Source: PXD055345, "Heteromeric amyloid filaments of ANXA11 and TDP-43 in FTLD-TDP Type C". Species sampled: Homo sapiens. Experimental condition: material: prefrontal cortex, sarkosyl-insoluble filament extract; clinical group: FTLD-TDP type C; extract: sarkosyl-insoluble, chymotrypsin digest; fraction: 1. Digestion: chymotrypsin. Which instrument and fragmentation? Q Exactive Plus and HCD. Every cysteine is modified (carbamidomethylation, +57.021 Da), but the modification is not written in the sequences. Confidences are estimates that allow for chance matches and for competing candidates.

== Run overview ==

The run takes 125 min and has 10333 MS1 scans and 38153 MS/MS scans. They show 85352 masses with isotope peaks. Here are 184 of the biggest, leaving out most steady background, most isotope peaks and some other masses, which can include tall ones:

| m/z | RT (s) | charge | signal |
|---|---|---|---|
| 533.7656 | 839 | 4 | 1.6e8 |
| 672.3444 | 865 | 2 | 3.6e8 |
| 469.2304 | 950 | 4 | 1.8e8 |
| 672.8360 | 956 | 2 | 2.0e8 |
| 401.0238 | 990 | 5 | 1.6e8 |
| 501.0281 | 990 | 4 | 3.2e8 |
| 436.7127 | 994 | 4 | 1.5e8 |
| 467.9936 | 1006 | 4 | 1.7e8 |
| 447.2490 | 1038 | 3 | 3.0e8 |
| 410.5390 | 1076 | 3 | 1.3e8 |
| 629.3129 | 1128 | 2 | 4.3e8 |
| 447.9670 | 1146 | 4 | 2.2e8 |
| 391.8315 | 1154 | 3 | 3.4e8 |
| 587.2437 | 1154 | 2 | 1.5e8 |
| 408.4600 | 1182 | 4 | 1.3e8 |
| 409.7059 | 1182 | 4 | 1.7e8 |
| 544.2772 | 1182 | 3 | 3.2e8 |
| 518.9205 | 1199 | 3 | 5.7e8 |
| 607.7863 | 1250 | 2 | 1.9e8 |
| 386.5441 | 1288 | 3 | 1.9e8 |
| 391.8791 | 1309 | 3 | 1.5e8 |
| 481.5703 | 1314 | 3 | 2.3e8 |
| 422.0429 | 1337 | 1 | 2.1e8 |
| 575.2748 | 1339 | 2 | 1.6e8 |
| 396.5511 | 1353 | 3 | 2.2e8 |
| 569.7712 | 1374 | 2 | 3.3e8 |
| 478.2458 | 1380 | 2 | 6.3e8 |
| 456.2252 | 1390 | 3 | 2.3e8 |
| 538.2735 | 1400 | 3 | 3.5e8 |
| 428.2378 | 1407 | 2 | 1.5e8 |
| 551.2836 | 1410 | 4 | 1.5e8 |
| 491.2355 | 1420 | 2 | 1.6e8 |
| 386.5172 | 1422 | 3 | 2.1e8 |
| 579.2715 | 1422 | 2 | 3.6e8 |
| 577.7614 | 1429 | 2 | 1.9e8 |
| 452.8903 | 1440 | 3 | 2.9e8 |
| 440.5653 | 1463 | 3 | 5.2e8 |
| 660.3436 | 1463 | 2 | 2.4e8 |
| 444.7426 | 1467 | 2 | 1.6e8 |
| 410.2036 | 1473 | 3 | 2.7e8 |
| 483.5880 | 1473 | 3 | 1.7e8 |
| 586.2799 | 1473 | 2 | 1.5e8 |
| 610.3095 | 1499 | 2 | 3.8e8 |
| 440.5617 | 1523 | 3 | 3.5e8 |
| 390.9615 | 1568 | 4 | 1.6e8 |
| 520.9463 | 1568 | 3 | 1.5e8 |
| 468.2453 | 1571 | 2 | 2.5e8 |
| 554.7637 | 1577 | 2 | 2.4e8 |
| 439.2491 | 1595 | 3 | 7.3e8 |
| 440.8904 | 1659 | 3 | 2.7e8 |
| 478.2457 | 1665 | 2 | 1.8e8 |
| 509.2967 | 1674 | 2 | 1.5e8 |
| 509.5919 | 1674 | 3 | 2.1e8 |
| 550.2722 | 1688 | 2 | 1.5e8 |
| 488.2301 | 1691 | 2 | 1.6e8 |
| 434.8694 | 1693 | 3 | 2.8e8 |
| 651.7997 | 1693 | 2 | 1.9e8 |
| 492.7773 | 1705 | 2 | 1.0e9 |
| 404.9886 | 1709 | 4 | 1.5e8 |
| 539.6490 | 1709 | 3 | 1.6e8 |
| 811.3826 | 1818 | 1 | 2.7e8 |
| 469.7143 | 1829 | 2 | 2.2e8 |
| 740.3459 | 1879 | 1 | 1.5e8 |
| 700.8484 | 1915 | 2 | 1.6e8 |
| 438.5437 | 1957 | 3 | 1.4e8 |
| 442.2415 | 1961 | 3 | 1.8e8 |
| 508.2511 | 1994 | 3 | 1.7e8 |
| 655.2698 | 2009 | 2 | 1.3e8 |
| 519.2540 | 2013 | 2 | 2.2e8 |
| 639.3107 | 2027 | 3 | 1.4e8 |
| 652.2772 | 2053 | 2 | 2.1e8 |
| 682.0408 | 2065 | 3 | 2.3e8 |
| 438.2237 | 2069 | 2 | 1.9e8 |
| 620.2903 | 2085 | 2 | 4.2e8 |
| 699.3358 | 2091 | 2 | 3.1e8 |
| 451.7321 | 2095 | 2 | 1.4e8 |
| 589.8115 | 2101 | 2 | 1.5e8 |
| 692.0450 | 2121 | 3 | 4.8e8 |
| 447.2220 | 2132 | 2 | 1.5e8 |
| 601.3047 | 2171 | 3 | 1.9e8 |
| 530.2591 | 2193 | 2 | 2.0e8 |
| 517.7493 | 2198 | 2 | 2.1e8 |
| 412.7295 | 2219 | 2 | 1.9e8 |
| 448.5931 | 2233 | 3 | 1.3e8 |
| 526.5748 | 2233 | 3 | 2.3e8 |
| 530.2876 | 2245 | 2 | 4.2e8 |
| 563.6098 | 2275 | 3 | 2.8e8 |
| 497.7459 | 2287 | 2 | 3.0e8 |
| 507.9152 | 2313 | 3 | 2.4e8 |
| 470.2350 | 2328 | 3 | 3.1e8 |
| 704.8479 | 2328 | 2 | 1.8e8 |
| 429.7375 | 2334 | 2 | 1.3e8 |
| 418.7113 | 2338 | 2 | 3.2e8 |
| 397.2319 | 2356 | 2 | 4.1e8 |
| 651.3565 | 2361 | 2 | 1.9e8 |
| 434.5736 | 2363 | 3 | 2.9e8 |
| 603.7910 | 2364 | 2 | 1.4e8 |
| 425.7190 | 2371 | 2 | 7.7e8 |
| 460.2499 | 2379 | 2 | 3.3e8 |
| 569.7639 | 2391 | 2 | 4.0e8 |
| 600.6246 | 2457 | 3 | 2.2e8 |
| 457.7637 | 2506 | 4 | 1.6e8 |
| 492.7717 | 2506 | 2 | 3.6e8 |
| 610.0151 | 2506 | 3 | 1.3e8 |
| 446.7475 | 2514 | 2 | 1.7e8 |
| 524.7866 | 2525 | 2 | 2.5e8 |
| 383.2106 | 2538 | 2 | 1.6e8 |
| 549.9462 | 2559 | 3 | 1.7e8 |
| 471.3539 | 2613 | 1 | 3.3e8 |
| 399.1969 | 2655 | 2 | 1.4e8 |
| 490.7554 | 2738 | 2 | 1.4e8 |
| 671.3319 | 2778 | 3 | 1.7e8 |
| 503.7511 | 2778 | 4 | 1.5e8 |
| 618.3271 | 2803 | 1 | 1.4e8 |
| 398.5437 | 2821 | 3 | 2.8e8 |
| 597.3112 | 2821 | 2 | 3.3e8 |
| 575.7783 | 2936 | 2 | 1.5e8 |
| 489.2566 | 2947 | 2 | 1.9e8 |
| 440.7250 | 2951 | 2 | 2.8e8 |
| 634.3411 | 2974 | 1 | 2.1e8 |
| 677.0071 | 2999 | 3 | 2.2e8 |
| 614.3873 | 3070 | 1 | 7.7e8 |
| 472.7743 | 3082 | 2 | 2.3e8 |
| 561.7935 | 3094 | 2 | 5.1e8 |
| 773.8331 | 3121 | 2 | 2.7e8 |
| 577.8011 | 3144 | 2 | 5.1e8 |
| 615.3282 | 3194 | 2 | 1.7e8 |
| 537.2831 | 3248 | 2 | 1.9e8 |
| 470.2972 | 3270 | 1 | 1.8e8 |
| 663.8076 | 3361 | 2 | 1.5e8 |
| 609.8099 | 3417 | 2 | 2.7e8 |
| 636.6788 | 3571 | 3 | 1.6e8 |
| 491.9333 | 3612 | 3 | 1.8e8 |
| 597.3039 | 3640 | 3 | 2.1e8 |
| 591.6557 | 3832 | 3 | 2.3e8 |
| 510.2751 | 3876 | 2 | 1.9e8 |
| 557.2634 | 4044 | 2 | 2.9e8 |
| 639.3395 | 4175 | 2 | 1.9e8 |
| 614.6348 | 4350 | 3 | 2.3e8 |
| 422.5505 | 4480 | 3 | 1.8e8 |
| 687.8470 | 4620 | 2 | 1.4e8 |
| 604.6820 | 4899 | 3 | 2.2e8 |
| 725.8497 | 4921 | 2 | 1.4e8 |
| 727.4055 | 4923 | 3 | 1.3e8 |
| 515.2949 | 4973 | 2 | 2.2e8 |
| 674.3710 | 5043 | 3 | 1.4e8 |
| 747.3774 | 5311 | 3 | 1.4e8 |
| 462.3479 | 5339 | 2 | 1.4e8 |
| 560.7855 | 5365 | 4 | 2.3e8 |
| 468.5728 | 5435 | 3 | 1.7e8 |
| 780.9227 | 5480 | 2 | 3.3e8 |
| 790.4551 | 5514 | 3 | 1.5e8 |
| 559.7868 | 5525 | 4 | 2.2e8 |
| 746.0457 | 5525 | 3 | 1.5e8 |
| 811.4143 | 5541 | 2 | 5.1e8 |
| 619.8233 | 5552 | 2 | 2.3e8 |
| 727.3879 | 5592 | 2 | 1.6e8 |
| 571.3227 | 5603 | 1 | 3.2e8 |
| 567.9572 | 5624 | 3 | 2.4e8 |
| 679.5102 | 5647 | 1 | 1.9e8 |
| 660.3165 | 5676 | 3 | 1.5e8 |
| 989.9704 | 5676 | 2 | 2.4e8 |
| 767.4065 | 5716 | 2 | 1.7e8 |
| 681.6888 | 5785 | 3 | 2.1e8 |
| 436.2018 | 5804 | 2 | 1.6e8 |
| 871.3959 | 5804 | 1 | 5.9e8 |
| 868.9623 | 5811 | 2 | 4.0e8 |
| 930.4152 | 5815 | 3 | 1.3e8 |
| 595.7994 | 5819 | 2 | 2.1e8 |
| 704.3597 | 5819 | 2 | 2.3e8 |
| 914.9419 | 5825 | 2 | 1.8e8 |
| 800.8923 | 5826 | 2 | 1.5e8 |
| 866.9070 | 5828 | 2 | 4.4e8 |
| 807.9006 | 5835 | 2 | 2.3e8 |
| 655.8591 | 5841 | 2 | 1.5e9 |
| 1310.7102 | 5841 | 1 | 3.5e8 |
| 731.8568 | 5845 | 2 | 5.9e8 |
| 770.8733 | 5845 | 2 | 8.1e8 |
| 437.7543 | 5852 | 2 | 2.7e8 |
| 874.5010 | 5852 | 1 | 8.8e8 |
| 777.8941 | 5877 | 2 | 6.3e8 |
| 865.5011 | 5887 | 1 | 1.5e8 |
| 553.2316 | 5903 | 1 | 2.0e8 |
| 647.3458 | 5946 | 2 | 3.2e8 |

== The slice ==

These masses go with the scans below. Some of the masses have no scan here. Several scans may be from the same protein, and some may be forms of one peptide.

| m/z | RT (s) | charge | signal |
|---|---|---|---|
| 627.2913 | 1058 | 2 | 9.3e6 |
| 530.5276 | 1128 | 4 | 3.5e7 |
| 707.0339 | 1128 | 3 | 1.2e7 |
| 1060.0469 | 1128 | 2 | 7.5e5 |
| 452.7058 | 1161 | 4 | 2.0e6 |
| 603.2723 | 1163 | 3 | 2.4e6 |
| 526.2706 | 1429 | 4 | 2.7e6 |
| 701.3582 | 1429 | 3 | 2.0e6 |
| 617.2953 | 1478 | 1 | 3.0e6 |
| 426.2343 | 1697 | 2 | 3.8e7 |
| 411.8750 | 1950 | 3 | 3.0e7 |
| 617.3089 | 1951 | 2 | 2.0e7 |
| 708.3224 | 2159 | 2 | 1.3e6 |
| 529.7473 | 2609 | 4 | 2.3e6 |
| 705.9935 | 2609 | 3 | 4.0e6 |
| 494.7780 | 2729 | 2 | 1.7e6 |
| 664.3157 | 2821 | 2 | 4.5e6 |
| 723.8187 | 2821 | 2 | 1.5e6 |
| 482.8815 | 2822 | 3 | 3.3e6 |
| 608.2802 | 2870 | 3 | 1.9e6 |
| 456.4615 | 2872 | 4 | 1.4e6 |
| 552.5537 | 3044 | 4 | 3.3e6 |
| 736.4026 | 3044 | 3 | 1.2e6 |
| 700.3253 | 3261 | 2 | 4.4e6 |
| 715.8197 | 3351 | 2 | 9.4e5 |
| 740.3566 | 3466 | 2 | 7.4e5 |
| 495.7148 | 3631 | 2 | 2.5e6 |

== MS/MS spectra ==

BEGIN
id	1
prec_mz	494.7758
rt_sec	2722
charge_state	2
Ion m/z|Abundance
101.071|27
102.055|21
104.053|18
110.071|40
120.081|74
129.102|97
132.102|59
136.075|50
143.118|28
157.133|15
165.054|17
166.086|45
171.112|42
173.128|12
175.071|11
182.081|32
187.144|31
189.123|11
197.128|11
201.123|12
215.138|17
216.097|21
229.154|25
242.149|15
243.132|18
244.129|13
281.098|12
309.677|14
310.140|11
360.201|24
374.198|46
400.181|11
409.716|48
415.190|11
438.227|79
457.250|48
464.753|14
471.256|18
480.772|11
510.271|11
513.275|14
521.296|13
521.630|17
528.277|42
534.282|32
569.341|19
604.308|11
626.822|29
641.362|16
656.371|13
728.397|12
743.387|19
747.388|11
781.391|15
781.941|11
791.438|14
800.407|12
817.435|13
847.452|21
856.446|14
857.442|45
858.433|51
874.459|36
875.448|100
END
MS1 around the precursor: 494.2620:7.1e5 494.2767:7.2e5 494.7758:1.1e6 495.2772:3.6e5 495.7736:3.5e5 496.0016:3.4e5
Likeliest peptide: LGNDKISQL picked at isotope +1 (99%)
Marked peaks:
imm. Q	101.071
y1	132.102
a2	143.118
b2	171.112
y2-H2O	242.149
y2-NH3	243.132
b4	400.181
internal-GNDK	415.190
internal-NDKI	471.256
b5-H2O	510.271
b5	528.277
b6	641.362
b7	728.397
y7-NH3	800.407
y7	817.435
b8	856.446
y8-NH3	857.442
y8	874.459

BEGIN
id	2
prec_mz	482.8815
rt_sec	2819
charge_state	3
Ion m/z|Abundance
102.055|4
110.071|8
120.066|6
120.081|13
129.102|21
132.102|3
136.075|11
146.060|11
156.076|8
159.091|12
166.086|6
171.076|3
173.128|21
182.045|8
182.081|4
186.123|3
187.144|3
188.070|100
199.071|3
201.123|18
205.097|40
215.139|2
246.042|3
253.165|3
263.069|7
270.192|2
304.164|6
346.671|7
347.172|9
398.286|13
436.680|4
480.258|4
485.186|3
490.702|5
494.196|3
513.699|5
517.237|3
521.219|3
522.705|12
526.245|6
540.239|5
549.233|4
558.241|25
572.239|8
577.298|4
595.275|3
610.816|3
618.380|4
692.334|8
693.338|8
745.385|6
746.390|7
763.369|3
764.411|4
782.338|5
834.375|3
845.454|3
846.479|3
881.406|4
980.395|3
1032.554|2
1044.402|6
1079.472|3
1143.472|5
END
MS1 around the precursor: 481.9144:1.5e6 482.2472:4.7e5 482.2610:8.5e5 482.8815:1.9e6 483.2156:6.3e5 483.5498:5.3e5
Likeliest peptide: DM(ox)AKHGTDDGVVW (99%)
Marked peaks:
imm. H	110.071
imm. W	159.091
b2-CH4SO	199.071
y1	205.097
b2	263.069
y2	304.164
internal-M(ox)AK	347.172
b8 2+	436.680
b9-H2O 2+	485.186
b9 2+	494.196
b10-H2O 2+	513.699
b10 2+	522.705
b11 2+	572.239
b10	1044.402
b11-CH4SO	1079.472
b11	1143.472

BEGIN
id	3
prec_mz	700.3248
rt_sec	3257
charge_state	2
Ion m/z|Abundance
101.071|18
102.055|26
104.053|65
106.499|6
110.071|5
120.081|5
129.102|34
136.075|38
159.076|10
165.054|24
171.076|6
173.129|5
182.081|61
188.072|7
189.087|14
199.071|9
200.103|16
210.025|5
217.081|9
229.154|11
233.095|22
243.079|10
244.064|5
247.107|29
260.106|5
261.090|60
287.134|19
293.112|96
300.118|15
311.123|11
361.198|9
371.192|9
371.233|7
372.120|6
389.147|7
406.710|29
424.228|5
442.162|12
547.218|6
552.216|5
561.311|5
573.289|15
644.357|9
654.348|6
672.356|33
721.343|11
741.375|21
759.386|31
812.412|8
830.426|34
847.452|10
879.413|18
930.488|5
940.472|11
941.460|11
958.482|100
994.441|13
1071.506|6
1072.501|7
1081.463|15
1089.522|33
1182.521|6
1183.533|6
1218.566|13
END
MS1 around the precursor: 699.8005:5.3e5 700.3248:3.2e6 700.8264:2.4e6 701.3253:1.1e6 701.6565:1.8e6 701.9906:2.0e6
Likeliest peptide: KLESDVSAQMEY (99%)
Marked peaks:
imm. Q	101.071
imm. E	102.055
imm. M	104.053
imm. Y	136.075
internal-SA	159.076
y1	182.081
internal-ES-CO	189.087
internal-ES-H2O	199.071
internal-AQ	200.103
internal-ES	217.081
internal-ME-CO	233.095
internal-ME-H2O	243.079
internal-QM	260.106
internal-ME	261.090
internal-SAQ	287.134
y2-H2O	293.112
y2	311.123
b7-H2O 2+	371.192
internal-QME	389.147
b8-H2O 2+	406.710
y3	442.162
y4-H2O	552.216
b5	573.289
a6	644.357
b6-H2O	654.348
b6	672.356
b7-H2O	741.375
b7	759.386
b8-H2O	812.412
b8	830.426
a9	930.488
b9-H2O	940.472
b9-NH3	941.460
b9	958.482
b10-H2O	1071.506
b10-NH3	1072.501
b10	1089.522
b11	1218.566

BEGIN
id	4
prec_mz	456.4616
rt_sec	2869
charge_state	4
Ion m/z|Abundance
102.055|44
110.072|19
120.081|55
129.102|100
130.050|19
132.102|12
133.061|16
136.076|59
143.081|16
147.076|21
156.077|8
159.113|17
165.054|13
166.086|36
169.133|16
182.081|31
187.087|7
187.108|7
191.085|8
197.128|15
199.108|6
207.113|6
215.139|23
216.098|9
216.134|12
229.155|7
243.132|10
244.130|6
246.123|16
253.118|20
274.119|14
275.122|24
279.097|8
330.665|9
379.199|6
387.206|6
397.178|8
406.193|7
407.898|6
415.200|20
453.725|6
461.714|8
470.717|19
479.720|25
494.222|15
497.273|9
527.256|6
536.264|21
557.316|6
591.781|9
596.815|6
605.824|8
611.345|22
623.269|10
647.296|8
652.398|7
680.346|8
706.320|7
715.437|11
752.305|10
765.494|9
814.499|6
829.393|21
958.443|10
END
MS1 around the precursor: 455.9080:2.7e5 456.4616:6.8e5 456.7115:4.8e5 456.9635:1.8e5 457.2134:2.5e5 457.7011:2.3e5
Likeliest peptide: SKYDEELEGERPHSF (99%)
Marked peaks:
imm. E	102.055
imm. H	110.072
imm. F	120.081
imm. Y	136.076
y1	166.086
b2-NH3	199.108
b2	216.134
y2	253.118
b3	379.199
y7-H2O 2+	406.193
y7 2+	415.200
y8-H2O 2+	470.717
y8 2+	479.720
b4	494.222
y9-H2O 2+	527.256
y9 2+	536.264
y10-H2O 2+	591.781
b5	623.269
b6	752.305
y7	829.393
y8	958.443

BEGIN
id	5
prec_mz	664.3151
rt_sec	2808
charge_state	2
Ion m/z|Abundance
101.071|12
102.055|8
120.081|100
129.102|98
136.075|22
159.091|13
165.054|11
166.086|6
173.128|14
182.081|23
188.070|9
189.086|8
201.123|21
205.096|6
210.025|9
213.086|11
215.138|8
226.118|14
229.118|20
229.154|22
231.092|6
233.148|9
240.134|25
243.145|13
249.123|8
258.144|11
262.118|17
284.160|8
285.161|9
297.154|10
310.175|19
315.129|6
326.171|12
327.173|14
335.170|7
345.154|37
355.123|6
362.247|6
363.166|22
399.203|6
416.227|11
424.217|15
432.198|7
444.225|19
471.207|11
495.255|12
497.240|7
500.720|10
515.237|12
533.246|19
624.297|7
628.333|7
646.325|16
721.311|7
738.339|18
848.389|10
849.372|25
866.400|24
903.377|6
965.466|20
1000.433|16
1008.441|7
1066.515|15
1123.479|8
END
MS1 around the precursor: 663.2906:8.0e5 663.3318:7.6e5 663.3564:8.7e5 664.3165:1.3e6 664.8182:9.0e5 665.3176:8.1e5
Likeliest peptide: GGFTVQNEANKY (99%)
Marked peaks:
imm. Q	101.071
imm. E	102.055
imm. F	120.081
imm. Y	136.075
internal-TV-CO	173.128
y1	182.081
internal-TV	201.123
internal-GF	205.096
internal-NK	243.145
internal-FT	249.123
b3	262.118
y2	310.175
internal-NEA	315.129
a4	335.170
b4-H2O	345.154
b4	363.166
y3	424.217
b5-H2O	444.225
y4	495.255
y5	624.297
y6-NH3	721.311
y6	738.339
y7-H2O	848.389
y7-NH3	849.372
y7	866.400
y8	965.466
y9	1066.515

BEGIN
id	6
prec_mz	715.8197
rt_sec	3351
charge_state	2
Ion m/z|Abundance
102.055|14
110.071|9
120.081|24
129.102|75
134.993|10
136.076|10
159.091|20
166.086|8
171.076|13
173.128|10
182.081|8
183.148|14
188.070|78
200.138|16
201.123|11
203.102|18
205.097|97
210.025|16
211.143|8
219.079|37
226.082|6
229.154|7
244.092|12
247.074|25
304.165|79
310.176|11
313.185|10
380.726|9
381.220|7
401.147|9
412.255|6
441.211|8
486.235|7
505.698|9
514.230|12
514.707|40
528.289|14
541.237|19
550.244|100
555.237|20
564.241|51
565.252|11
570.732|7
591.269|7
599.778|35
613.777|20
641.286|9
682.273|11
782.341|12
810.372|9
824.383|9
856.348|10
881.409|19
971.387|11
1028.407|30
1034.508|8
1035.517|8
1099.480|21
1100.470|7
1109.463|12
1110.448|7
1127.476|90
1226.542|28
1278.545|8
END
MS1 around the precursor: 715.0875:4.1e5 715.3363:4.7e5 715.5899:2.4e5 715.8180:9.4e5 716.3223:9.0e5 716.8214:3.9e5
Relative to scan 2, this peptide measures about 16.00 Da lighter. Recurring here: that scan's y1 and y2. Moved by the same mass, divided by the ion's charge: scan 2's b2 to 247.074, b10 to 1028.407, b10 2+ to 514.707, b11 to 1127.476, b11 2+ to 564.241.
Likeliest peptide: DMAKHGTDDGVVW (99%)
Marked peaks:
imm. H	110.071
imm. W	159.091
internal-AK	200.138
y1	205.097
a2	219.079
b2	247.074
y2	304.165
b10-H2O 2+	505.698
b10 2+	514.707
b11-H2O 2+	555.237
b11 2+	564.241
b5-H2O	565.252
b12 2+	613.777
b9	971.387
b10	1028.407
a11	1099.480
b11-H2O	1109.463
b11-NH3	1110.448
b11	1127.476
b12	1226.542

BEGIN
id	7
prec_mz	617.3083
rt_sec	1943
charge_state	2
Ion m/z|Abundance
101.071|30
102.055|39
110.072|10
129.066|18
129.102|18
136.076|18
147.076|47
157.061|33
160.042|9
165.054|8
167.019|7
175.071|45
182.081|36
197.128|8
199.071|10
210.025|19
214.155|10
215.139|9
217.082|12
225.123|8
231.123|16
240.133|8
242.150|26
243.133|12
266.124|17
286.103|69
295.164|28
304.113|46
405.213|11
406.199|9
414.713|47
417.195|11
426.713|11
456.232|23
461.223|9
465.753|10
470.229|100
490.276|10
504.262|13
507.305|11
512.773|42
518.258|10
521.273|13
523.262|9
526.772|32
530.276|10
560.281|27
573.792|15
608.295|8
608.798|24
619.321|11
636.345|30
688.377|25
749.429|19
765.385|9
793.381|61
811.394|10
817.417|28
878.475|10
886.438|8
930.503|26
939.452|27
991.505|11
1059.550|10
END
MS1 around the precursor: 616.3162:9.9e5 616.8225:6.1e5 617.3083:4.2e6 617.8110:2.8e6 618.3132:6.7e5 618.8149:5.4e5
Likeliest peptide: SSELEKHQLY (99%)
Marked peaks:
imm. Q	101.071
imm. E	102.055
imm. H	110.072
imm. Y	136.076
a2	147.076
b2-H2O	157.061
b2	175.071
y1	182.081
internal-SE-H2O	199.071
internal-QL-CO	214.155
internal-EL-CO	215.139
internal-SE	217.082
internal-EL-H2O	225.123
internal-QL	242.150
internal-EL	243.133
internal-HQ	266.124
b3-H2O	286.103
y2	295.164
b3	304.113
y3-H2O	405.213
b7 2+	406.199
b4	417.195
b8-H2O 2+	461.223
y7 2+	465.753
b8 2+	470.229
internal-KHQL	507.305
b9-NH3 2+	518.258
y8-H2O 2+	521.273
internal-EKHQ	523.262
b9 2+	526.772
y8 2+	530.276
y4	560.281
y9 2+	573.792
p-NH3 2+	608.798
y5	688.377
b7-H2O	793.381
b7	811.394
y6	817.417
y7	930.503
b8	939.452
y8	1059.550

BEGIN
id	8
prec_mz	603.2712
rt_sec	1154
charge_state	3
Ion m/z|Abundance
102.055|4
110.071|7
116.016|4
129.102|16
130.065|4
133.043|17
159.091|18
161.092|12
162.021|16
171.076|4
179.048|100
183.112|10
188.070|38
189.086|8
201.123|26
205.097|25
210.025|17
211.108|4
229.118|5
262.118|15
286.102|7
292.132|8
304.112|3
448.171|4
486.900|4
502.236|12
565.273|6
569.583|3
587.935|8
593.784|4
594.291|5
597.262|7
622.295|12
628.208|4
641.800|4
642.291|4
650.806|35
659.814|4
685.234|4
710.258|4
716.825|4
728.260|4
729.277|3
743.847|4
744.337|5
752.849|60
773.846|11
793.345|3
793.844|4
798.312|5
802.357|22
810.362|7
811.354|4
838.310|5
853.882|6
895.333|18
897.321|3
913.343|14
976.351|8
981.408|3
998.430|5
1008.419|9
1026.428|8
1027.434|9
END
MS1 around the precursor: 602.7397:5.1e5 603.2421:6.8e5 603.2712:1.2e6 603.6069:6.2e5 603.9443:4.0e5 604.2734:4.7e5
Likeliest peptide: TSDPRKQCSKEDGGGW (90%)
Marked peaks:
imm. E	102.055
imm. C(cam)	133.043
imm. W	159.091
a2	161.092
b2-H2O	171.076
b2	189.086
y1	205.097
y2	262.118
b3-H2O	286.102
b3	304.112
y13 3+	502.236
y15 3+	569.583
p-H2O 3+	597.262
b12 2+	716.825
y13-H2O 2+	743.847
y13-NH3 2+	744.337
y13 2+	752.849
b14 2+	773.846
b15-H2O 2+	793.345
b15-NH3 2+	793.844
b15 2+	802.357
y14 2+	810.362
y15 2+	853.882

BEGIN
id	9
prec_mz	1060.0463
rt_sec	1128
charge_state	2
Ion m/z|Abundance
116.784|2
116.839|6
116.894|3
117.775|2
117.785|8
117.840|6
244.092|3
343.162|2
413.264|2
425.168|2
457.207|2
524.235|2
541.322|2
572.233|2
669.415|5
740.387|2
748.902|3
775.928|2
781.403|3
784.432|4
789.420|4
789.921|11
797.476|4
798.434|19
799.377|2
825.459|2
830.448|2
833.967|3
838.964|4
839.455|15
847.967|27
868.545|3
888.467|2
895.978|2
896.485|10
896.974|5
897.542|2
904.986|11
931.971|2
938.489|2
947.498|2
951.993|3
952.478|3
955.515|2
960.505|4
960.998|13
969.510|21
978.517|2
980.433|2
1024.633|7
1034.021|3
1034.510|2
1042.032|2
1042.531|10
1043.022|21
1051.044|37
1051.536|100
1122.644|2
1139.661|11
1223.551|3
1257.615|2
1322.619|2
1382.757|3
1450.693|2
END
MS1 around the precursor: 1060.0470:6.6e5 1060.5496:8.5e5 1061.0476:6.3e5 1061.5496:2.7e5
Likeliest peptide: QKRQKQVKDNENVVNEY (99%)
Marked peaks:
internal-NE	244.092
internal-ENV	343.162
b3	413.264
y3	425.168
internal-NENV	457.207
y4	524.235
b4	541.322
b5	669.415
b12-NH3 2+	740.387
b12 2+	748.902
b13-H2O 2+	789.420
b13-NH3 2+	789.921
b6	797.476
b13 2+	798.434
b14-H2O 2+	838.964
b14-NH3 2+	839.455
b14 2+	847.967
b15-H2O 2+	895.978
b15-NH3 2+	896.485
b15 2+	904.986
y15 2+	931.971
b16-H2O 2+	960.505
b16-NH3 2+	960.998
b16 2+	969.510
y8	980.433
b8	1024.633
p-H2O 2+	1051.044
p-NH3 2+	1051.536
b9-NH3	1122.644
b9	1139.661
y10	1223.551
y11	1322.619
b11	1382.757
y12	1450.693

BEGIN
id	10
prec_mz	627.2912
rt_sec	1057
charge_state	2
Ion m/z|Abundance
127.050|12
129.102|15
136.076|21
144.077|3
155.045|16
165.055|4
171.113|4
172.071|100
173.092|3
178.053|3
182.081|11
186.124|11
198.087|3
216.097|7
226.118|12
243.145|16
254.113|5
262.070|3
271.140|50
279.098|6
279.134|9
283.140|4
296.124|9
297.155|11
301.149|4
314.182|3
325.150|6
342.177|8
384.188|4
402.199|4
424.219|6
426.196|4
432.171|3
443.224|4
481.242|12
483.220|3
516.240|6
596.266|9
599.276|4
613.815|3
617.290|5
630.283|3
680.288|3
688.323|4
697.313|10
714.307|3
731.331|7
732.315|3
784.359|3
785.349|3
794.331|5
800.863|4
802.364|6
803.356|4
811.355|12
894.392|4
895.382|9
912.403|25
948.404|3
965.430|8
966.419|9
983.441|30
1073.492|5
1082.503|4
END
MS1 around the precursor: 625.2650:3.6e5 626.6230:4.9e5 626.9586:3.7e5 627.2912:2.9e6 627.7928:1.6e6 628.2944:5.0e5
Likeliest peptide: GNVATNTDGKNY (99%)
Marked peaks:
imm. Y	136.076
a2	144.077
b2-NH3	155.045
internal-VA	171.113
b2	172.071
internal-AT	173.092
y1	182.081
internal-GK	186.124
internal-TN-H2O	198.087
internal-TN	216.097
a3	243.145
b3-NH3	254.113
b3	271.140
y2-NH3	279.098
y2	296.124
internal-DGK	301.149
a4	314.182
b4-NH3	325.150
b4	342.177
internal-TDGK	402.199
y3	424.219
b5-NH3	426.196
internal-TNTD	432.171
b5	443.224
y4	481.242
y9-H2O 2+	483.220
y5	596.266
y6-NH3	680.288
y6	697.313
y7-NH3	794.331
y7	811.355
y8-H2O	894.392
y8-NH3	895.382
y8	912.403
y9-H2O	965.430
y9-NH3	966.419
y9	983.441
y10	1082.503

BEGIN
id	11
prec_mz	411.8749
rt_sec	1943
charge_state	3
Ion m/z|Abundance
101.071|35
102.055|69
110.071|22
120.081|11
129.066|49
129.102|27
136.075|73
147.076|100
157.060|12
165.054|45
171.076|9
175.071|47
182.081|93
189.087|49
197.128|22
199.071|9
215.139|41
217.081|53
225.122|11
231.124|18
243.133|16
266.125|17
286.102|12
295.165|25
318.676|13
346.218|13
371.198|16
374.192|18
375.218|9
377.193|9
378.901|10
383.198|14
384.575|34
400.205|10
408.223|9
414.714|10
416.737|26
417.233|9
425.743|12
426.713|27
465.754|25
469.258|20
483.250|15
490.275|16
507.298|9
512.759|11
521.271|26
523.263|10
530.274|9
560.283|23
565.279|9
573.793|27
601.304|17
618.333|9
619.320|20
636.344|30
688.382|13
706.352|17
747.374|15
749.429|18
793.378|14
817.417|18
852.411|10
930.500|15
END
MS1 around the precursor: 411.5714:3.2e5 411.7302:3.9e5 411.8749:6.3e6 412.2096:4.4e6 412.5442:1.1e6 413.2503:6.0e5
Same neutral mass as scan 7, at another charge and at about the same time. Shared peaks include scan 7's y2, y4, y5, y6, y7, y7 2+, y8 2+ and y9 2+.
Likeliest peptide: SSELEKHQLY (99%)
Marked peaks:
imm. Q	101.071
imm. E	102.055
imm. H	110.071
imm. Y	136.075
a2	147.076
b2-H2O	157.060
b2	175.071
y1	182.081
b3-H2O	286.102
y2	295.165
y6-H2O 2+	400.205
y7 2+	465.754
y8-H2O 2+	521.271
internal-EKHQ	523.263
y8 2+	530.274
y4	560.283
y9-NH3 2+	565.279
y9 2+	573.793
y5	688.382
b7-H2O	793.378
y6	817.417
y7	930.500

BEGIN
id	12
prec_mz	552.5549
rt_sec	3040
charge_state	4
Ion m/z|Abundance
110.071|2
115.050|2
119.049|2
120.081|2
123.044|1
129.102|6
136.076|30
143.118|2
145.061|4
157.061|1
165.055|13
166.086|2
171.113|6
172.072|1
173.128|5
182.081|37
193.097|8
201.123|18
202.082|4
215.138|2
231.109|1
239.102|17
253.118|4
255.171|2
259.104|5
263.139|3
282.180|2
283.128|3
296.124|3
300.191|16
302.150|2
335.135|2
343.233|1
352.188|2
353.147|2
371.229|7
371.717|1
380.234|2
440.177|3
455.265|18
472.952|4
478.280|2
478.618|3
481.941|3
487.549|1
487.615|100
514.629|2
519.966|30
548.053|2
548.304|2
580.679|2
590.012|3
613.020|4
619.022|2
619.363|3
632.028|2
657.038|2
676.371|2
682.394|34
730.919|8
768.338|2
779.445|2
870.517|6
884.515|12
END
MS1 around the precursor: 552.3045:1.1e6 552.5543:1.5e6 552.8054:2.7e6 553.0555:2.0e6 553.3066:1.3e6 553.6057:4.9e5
Likeliest peptide: KKREEAPSLRPAPPPISGGGY (99%)
Marked peaks:
internal-GG	115.050
b2 2+	129.102
imm. Y	136.076
internal-SG	145.061
internal-GGG	172.072
internal-SL-CO	173.128
y1	182.081
internal-SL	201.123
internal-SGG	202.082
y2	239.102
internal-SGGG	259.104
y3	296.124
y4-H2O	335.135
y4	353.147
b6 2+	371.717
y5	440.177
b12 3+	455.265
b13 3+	487.615
b14 3+	519.966
p-H2O 4+	548.053
p-H2O 4+ iso1	548.304
b16 3+	590.012
b17 3+	619.022
b17 3+ iso1	619.363
b19 3+	657.038
b12 2+	682.394
b13 2+	730.919
b14 2+	779.445
b16 2+	884.515

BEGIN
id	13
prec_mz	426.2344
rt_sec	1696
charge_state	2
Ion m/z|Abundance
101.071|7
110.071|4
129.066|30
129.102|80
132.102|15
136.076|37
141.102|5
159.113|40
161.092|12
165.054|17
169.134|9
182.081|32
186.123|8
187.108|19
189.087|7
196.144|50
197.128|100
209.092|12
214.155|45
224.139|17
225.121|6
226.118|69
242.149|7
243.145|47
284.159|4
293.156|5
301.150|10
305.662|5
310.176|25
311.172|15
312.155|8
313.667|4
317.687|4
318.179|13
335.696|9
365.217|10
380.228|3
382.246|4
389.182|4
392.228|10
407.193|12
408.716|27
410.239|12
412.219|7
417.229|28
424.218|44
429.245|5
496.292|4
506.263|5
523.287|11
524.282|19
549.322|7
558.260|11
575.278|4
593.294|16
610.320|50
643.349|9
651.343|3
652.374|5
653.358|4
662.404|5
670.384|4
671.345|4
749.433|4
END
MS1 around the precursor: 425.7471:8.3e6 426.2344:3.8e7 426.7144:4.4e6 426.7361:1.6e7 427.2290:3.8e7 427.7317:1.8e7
Likeliest peptide: QISVNKY (99%)
Marked peaks:
a1	101.071
imm. Y	136.076
y1	182.081
a2	214.155
b2-H2O	224.139
b2-NH3	225.121
b2	242.149
internal-SVN	301.150
y5 2+	305.662
y2	310.176
b3-H2O	311.172
b3-NH3	312.155
b6 2+	335.696
y3-NH3	407.193
b4-H2O	410.239
p-H2O 2+	417.229
y3	424.218
internal-SVNK	429.245
y4-NH3	506.263
y4	523.287
b5-H2O	524.282
y5-NH3	593.294
y5	610.320
b6-H2O	652.374
b6-NH3	653.358
b6	670.384

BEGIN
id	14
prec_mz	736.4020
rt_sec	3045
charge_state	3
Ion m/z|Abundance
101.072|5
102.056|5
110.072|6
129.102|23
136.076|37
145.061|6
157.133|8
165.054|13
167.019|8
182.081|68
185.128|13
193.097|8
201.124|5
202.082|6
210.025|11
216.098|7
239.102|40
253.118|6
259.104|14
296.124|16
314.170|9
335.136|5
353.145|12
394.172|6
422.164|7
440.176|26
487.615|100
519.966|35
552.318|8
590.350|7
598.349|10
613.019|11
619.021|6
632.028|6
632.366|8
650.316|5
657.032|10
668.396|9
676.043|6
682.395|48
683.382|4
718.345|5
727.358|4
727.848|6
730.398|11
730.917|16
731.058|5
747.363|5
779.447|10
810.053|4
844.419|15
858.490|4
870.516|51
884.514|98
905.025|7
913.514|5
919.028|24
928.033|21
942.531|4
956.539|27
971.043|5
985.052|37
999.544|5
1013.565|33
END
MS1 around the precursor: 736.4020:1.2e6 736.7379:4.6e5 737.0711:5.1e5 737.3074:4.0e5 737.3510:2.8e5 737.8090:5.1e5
The same neutral mass as scan 12, at another charge and at about the same time. The peaks in common include that scan's b13 2+, b14 2+, b16 2+, y1, y2, y3, y4 and y5.
Likeliest peptide: KKREEAPSLRPAPPPISGGGY (99%)
Marked peaks:
imm. E	102.056
b2 2+	129.102
imm. Y	136.076
internal-SG	145.061
y1	182.081
internal-SL	201.124
internal-SGG	202.082
y2	239.102
internal-SGGG	259.104
y3	296.124
y4-H2O	335.136
y4	353.145
y5-H2O	422.164
y5	440.176
b10 2+	598.349
y7	650.316
b12 2+	682.395
p-H2O 3+	730.398
b13 2+	730.917
y8	747.363
b14 2+	779.447
y9	844.419
b16 2+	884.514
b17-H2O 2+	919.028
b17 2+	928.033
b18 2+	956.539
b19 2+	985.052
b20 2+	1013.565

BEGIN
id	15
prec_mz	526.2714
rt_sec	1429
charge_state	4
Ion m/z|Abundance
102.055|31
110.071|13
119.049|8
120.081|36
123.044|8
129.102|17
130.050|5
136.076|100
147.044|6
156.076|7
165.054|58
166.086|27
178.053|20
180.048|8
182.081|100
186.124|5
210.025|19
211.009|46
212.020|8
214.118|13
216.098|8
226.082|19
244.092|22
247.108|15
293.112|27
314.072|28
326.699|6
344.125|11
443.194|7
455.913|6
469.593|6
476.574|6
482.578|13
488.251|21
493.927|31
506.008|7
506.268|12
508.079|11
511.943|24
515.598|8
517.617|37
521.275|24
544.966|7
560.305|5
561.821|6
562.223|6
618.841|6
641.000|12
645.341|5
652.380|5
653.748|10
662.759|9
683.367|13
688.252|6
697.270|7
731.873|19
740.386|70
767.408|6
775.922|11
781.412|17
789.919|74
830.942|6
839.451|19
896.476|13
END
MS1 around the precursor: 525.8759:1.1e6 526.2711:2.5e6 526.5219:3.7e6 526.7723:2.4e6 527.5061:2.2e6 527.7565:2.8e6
Relative to scan 9, the neutral mass is about 17.02 Da lighter. Shifted by that mass, divided by the ion's charge: scan 9's b12 2+ to 740.386, b13 2+ to 789.919, b14 2+ to 839.451, b15 2+ to 896.476.
Likeliest peptide: (pyro)-QKRQKQVKDNENVVNEY (99%)
Marked peaks:
imm. E	102.055
imm. Y	136.076
y1	182.081
internal-NV-CO	186.124
internal-NV	214.118
internal-NE-CO	216.098
internal-NE-H2O	226.082
internal-NE	244.092
y2-H2O	293.112
b5 2+	326.699
b11 3+	455.913
b12 3+	493.927
b9 2+	561.821
b10 2+	618.841
b16 3+	641.000
b11 2+	683.367
b12-NH3 2+	731.873
b12 2+	740.386
b13-NH3 2+	781.412
b13 2+	789.919
b14-NH3 2+	830.942
b14 2+	839.451
b15 2+	896.476

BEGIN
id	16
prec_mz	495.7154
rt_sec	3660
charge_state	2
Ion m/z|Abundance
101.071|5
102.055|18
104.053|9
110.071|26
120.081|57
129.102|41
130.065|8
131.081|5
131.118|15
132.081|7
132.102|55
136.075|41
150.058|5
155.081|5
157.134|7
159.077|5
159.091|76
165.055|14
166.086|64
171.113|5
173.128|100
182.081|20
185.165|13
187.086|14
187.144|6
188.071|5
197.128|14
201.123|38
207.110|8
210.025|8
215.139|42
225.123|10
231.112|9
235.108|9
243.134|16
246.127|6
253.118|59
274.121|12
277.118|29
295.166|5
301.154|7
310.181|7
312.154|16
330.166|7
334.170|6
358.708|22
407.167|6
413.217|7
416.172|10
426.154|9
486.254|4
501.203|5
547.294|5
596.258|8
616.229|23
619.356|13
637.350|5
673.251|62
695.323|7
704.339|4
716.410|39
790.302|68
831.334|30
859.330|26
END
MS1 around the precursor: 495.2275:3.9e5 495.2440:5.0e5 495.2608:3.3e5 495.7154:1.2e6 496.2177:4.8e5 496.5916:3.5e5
Likeliest peptide: DRDNDGWL (75%)
Marked peaks:
y1	132.102
imm. W	159.091
b4	501.203
b5	616.229
b6	673.251
a7	831.334
b7	859.330

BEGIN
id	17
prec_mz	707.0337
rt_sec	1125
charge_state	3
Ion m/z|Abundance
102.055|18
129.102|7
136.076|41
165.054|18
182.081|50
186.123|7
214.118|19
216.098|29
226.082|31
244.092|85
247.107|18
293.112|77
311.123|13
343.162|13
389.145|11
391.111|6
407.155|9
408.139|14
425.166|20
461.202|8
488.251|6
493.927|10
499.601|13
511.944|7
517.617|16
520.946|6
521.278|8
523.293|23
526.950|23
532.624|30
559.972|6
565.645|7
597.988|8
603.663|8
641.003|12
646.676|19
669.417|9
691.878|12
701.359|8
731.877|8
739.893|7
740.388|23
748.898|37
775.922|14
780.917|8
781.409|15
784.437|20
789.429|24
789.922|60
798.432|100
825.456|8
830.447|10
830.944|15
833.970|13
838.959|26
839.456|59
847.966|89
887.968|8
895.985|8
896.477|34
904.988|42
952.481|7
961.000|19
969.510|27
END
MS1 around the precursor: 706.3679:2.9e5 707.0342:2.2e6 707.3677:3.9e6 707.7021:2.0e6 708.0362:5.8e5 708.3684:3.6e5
Same neutral mass as scan 9, at another charge and at about the same time. Recurring here: scan 9's b5, b12 2+, b13 2+, b14 2+, b15 2+, b16 2+ and y3.
Likeliest peptide: QKRQKQVKDNENVVNEY (90%)
Marked peaks:
imm. E	102.055
imm. Y	136.076
y1	182.081
internal-NV-CO	186.123
internal-NV	214.118
internal-NE-CO	216.098
internal-NE-H2O	226.082
internal-NE	244.092
y2-H2O	293.112
y2	311.123
internal-ENV	343.162
y3-H2O	407.155
y3-NH3	408.139
y3	425.166
b5	669.417
b11 2+	691.878
p-NH3 3+	701.359
b12-H2O 2+	739.893
b12-NH3 2+	740.388
b12 2+	748.898
b13-H2O 2+	789.429
b13-NH3 2+	789.922
b13 2+	798.432
b14-H2O 2+	838.959
b14-NH3 2+	839.456
b14 2+	847.966
b15-H2O 2+	895.985
b15-NH3 2+	896.477
b15 2+	904.988
b16-NH3 2+	961.000
b16 2+	969.510

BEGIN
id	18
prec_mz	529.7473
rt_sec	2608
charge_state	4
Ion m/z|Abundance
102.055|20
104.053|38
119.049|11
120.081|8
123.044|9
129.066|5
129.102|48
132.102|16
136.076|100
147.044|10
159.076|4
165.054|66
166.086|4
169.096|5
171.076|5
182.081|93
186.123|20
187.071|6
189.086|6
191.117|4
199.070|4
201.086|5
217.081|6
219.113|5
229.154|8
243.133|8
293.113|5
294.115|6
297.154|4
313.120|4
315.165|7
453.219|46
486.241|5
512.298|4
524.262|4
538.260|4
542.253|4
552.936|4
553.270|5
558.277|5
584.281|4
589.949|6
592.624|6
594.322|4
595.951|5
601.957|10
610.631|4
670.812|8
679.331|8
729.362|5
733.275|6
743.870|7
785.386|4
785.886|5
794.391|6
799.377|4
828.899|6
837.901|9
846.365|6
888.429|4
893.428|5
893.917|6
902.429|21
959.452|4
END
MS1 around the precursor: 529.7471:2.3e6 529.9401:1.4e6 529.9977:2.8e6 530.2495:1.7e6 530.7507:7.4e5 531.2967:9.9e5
Likeliest peptide: GKECEEIIRKGGETSEMY (99%)
Marked peaks:
imm. E	102.055
imm. M	104.053
imm. Y	136.076
internal-GE-CO	159.076
b2-NH3	169.096
internal-TS-H2O	171.076
y1	182.081
b2	186.123
internal-GE	187.071
internal-TS	189.086
internal-SE-H2O	199.070
internal-SE	217.081
internal-EI	243.133
b3-H2O	297.154
y2	313.120
b3	315.165
b9 2+	558.277
b16 3+	601.957
b6	733.275
b13 2+	743.870
b14-H2O 2+	785.386
b14-NH3 2+	785.886
b14 2+	794.391
b15-H2O 2+	828.899
b15 2+	837.901
b7	846.365
b16-H2O 2+	893.428
b16-NH3 2+	893.917
b16 2+	902.429
b8	959.452

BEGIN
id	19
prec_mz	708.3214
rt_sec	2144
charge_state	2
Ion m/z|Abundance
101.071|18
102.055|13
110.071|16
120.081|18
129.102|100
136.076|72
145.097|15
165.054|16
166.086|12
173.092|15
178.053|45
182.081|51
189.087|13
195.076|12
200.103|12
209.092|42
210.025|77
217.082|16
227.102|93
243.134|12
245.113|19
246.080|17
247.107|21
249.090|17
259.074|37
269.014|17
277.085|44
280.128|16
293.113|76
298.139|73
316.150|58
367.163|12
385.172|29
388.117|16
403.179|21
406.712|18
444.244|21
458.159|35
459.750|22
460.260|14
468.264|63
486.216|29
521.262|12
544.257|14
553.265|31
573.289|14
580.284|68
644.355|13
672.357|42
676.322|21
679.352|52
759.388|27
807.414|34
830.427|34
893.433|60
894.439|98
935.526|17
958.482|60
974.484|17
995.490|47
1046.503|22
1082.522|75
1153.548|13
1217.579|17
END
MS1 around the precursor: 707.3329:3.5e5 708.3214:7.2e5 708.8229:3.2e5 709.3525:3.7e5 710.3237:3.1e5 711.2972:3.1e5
Against scan 3, this peptide measures about 15.99 Da heavier. Shared peaks include that scan's b5, b6, b7, b8, b9 and y1. Shifted by that mass: that scan's y3 to 458.159.
Likeliest peptide: KLESDVSAQM(ox)EY (99%)
Marked peaks:
imm. Q	101.071
imm. E	102.055
imm. Y	136.076
y1	182.081
y2-H2O	293.113
b8-H2O 2+	406.712
y3	458.159
b10-H2O 2+	544.257
b10 2+	553.265
b5	573.289
b6	672.357
p-CH4SO 2+	676.322
b7	759.388
b8	830.427
b9	958.482

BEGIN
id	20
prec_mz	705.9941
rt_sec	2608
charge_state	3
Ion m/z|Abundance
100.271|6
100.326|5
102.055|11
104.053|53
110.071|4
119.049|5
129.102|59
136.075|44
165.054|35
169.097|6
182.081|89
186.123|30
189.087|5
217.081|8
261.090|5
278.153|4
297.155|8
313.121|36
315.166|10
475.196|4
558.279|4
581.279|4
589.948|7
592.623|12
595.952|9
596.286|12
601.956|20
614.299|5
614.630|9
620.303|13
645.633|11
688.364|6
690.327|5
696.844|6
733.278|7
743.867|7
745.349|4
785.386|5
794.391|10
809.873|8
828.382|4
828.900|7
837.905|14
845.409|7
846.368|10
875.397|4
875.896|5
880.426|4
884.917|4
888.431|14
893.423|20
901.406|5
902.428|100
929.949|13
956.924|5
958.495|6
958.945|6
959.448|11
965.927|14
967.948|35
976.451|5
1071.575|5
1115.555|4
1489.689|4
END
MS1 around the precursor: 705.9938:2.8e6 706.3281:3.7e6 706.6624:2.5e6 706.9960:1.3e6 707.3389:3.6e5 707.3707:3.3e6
The same neutral mass as scan 18, in a different charge state and at about the same time. The peaks in common include scan 18's b8, b9 2+, b13 2+, b14 2+, b15 2+, b16 2+, y1 and y2.
Likeliest peptide: GKECEEIIRKGGETSEMY (99%)
Marked peaks:
imm. E	102.055
imm. M	104.053
imm. Y	136.075
b2-NH3	169.097
y1	182.081
b2	186.123
internal-TS	189.087
internal-SE	217.081
internal-EM	261.090
b3-H2O	297.155
y2	313.121
b3	315.166
b4	475.196
b9 2+	558.279
b6	733.278
b13 2+	743.867
b14-H2O 2+	785.386
b14 2+	794.391
b15-H2O 2+	828.900
b15 2+	837.905
b7	846.368
b16-H2O 2+	893.423
y15 2+	901.406
b16 2+	902.428
y16-H2O 2+	956.924
b17-H2O 2+	958.945
b8	959.448
y16 2+	965.927
b17 2+	967.948
b9	1115.555

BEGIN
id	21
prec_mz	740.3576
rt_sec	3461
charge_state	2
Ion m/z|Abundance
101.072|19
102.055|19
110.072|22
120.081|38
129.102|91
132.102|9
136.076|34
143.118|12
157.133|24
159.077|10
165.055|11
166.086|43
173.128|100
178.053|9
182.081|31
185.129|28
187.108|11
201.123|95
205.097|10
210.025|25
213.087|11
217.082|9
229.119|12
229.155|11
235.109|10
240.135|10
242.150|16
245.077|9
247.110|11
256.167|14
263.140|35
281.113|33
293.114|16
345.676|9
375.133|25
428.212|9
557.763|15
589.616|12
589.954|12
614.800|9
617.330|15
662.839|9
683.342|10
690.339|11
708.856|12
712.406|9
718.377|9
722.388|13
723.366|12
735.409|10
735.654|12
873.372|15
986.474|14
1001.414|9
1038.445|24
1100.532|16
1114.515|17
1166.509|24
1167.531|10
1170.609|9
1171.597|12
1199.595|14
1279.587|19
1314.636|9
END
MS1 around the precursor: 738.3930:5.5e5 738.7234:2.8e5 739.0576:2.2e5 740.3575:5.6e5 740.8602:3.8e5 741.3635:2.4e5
Likeliest peptide: TVIQNRQ(deam)DGSVDF (75%); or TVIQN(deam)RQDGSVDF (20%)
These differ only in where the modification sits.
Marked peaks, assuming the first:
imm. Q	101.072
imm. F	120.081
y1	166.086
a2	173.128
b2	201.123
y2	281.113
b6	712.406
y9	1038.445
b10	1100.532
y10	1166.509
b11	1199.595
y11	1279.587
b12	1314.636

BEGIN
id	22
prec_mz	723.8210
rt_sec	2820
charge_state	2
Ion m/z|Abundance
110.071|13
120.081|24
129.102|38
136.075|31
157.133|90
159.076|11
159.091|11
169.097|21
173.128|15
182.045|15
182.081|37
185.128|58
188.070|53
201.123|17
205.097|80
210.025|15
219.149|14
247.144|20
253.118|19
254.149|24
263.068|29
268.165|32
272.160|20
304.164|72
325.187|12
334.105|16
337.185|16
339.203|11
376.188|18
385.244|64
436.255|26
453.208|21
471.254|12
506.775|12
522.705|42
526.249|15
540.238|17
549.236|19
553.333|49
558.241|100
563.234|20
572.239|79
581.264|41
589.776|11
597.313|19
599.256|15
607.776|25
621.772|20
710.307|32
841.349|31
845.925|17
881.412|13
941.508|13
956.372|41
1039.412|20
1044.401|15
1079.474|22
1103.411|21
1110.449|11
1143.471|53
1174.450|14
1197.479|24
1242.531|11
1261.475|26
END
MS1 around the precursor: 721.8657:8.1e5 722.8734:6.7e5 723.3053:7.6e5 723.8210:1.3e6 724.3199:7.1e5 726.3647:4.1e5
Same neutral mass as scan 2, at another charge and at about the same time. The peaks in common include scan 2's b2, b10, b10 2+, b11, b11 2+, y1 and y2.
Likeliest peptide: DM(ox)AKHGTDDGVVW (99%)
Marked peaks:
imm. H	110.071
imm. W	159.091
y1	205.097
b2	263.068
y2	304.164
b3	334.105
b10 2+	522.705
b11-H2O 2+	563.234
b11 2+	572.239
b5	599.256
b12 2+	621.772
b10	1044.401
b11-CH4SO	1079.474
b11	1143.471
b12	1242.531
Probable co-eluting peptide: ALSAM(ox)DMEQRDY [z=2] - y1 182.081, b2 185.128, b3 272.160, y3 453.208, y4 581.264, y5 710.307, y6 841.349, y7 956.372, y8 1103.411, y9 1174.450, y10 1261.475

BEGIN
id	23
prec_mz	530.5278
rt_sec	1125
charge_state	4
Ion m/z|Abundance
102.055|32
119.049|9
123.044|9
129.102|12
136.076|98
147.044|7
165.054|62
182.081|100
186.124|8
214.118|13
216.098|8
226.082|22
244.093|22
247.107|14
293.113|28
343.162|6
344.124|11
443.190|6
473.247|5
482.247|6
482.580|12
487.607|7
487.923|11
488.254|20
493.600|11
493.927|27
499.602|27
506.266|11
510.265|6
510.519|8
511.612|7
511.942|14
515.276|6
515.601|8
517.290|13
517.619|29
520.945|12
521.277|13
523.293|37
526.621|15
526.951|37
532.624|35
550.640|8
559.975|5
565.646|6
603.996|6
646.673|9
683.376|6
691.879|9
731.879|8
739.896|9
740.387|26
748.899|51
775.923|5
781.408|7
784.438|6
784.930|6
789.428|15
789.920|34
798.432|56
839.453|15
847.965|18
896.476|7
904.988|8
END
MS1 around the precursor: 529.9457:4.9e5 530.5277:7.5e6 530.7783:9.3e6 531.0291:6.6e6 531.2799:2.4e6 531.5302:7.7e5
Same neutral mass as scan 17, in a different charge state and at about the same time. The peaks in common include scan 17's b11 2+, b12 2+, b13 2+, b14 2+, b15 2+ and y1.
Likeliest peptide: QKRQKQVKDNENVVNEY (90%)
Marked peaks:
imm. E	102.055
imm. Y	136.076
y1	182.081
internal-NV-CO	186.124
internal-NV	214.118
internal-NE-CO	216.098
internal-NE-H2O	226.082
internal-NE	244.093
y2-H2O	293.113
internal-ENV	343.162
b12 3+	499.602
b13 3+	532.624
b14 3+	565.646
b16 3+	646.673
b11 2+	691.879
b12-H2O 2+	739.896
b12-NH3 2+	740.387
b12 2+	748.899
b13-H2O 2+	789.428
b13-NH3 2+	789.920
b13 2+	798.432
b14-NH3 2+	839.453
b14 2+	847.965
b15-NH3 2+	896.476
b15 2+	904.988

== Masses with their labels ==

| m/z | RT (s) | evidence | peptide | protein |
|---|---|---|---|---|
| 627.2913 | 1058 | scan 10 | GNVATNTDGKNY | FGB |
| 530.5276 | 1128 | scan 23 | QKRQKQVKDNENVVNEY | FGB |
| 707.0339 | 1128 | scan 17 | QKRQKQVKDNENVVNEY | FGB |
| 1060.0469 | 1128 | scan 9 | QKRQKQVKDNENVVNEY | FGB |
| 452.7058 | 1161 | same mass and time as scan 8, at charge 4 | TSDPRKQCSKEDGGGW | FGB |
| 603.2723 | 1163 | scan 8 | TSDPRKQCSKEDGGGW | FGB |
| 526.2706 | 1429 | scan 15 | (pyro)-QKRQKQVKDNENVVNEY | FGB |
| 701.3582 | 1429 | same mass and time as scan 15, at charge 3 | (pyro)-QKRQKQVKDNENVVNEY | FGB |
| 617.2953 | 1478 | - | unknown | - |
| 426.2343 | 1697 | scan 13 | QISVNKY | FGB |
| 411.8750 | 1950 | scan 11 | SSELEKHQLY | FGB |
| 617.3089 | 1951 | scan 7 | SSELEKHQLY | FGB |
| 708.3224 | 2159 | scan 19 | KLESDVSAQM(ox)EY | FGB |
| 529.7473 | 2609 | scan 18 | GKECEEIIRKGGETSEMY | FGB |
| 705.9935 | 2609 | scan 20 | GKECEEIIRKGGETSEMY | FGB |
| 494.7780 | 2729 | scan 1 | LGNDKISQL picked at isotope +1 | FGB |
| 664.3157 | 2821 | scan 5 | GGFTVQNEANKY | FGB |
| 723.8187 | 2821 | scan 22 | DM(ox)AKHGTDDGVVW | FGB |
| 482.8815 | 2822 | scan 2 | DM(ox)AKHGTDDGVVW | FGB |
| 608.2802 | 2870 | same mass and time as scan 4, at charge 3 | SKYDEELEGERPHSF | SART1 |
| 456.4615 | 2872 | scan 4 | SKYDEELEGERPHSF | SART1 |
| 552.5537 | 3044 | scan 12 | KKREEAPSLRPAPPPISGGGY | FGB |
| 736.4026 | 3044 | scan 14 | KKREEAPSLRPAPPPISGGGY | FGB |
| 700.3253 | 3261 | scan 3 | KLESDVSAQMEY | FGB |
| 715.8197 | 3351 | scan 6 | DMAKHGTDDGVVW | FGB |
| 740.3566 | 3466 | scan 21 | TVIQNRQ(deam)DGSVDF (site uncertain) | FGB |
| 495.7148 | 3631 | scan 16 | DRDNDGWL (uncertain) | FGB, if the peptide is right |

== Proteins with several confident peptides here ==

- Scans 1, 2, 3, 5, 6, 7, 8, 9, 10, 11, 12, 13, 14, 15, 17, 18, 19, 20, 21, 22 and 23: 12 peptides of Fibrinogen beta chain (FGB, P02675). These scans cover residues 51-71, 156-182, 211-222, 238-255, 280-292, 304-315, 324-332, 357-375, 417-432 and 455-467 of its 491 residues. Scan 16 may belong here too.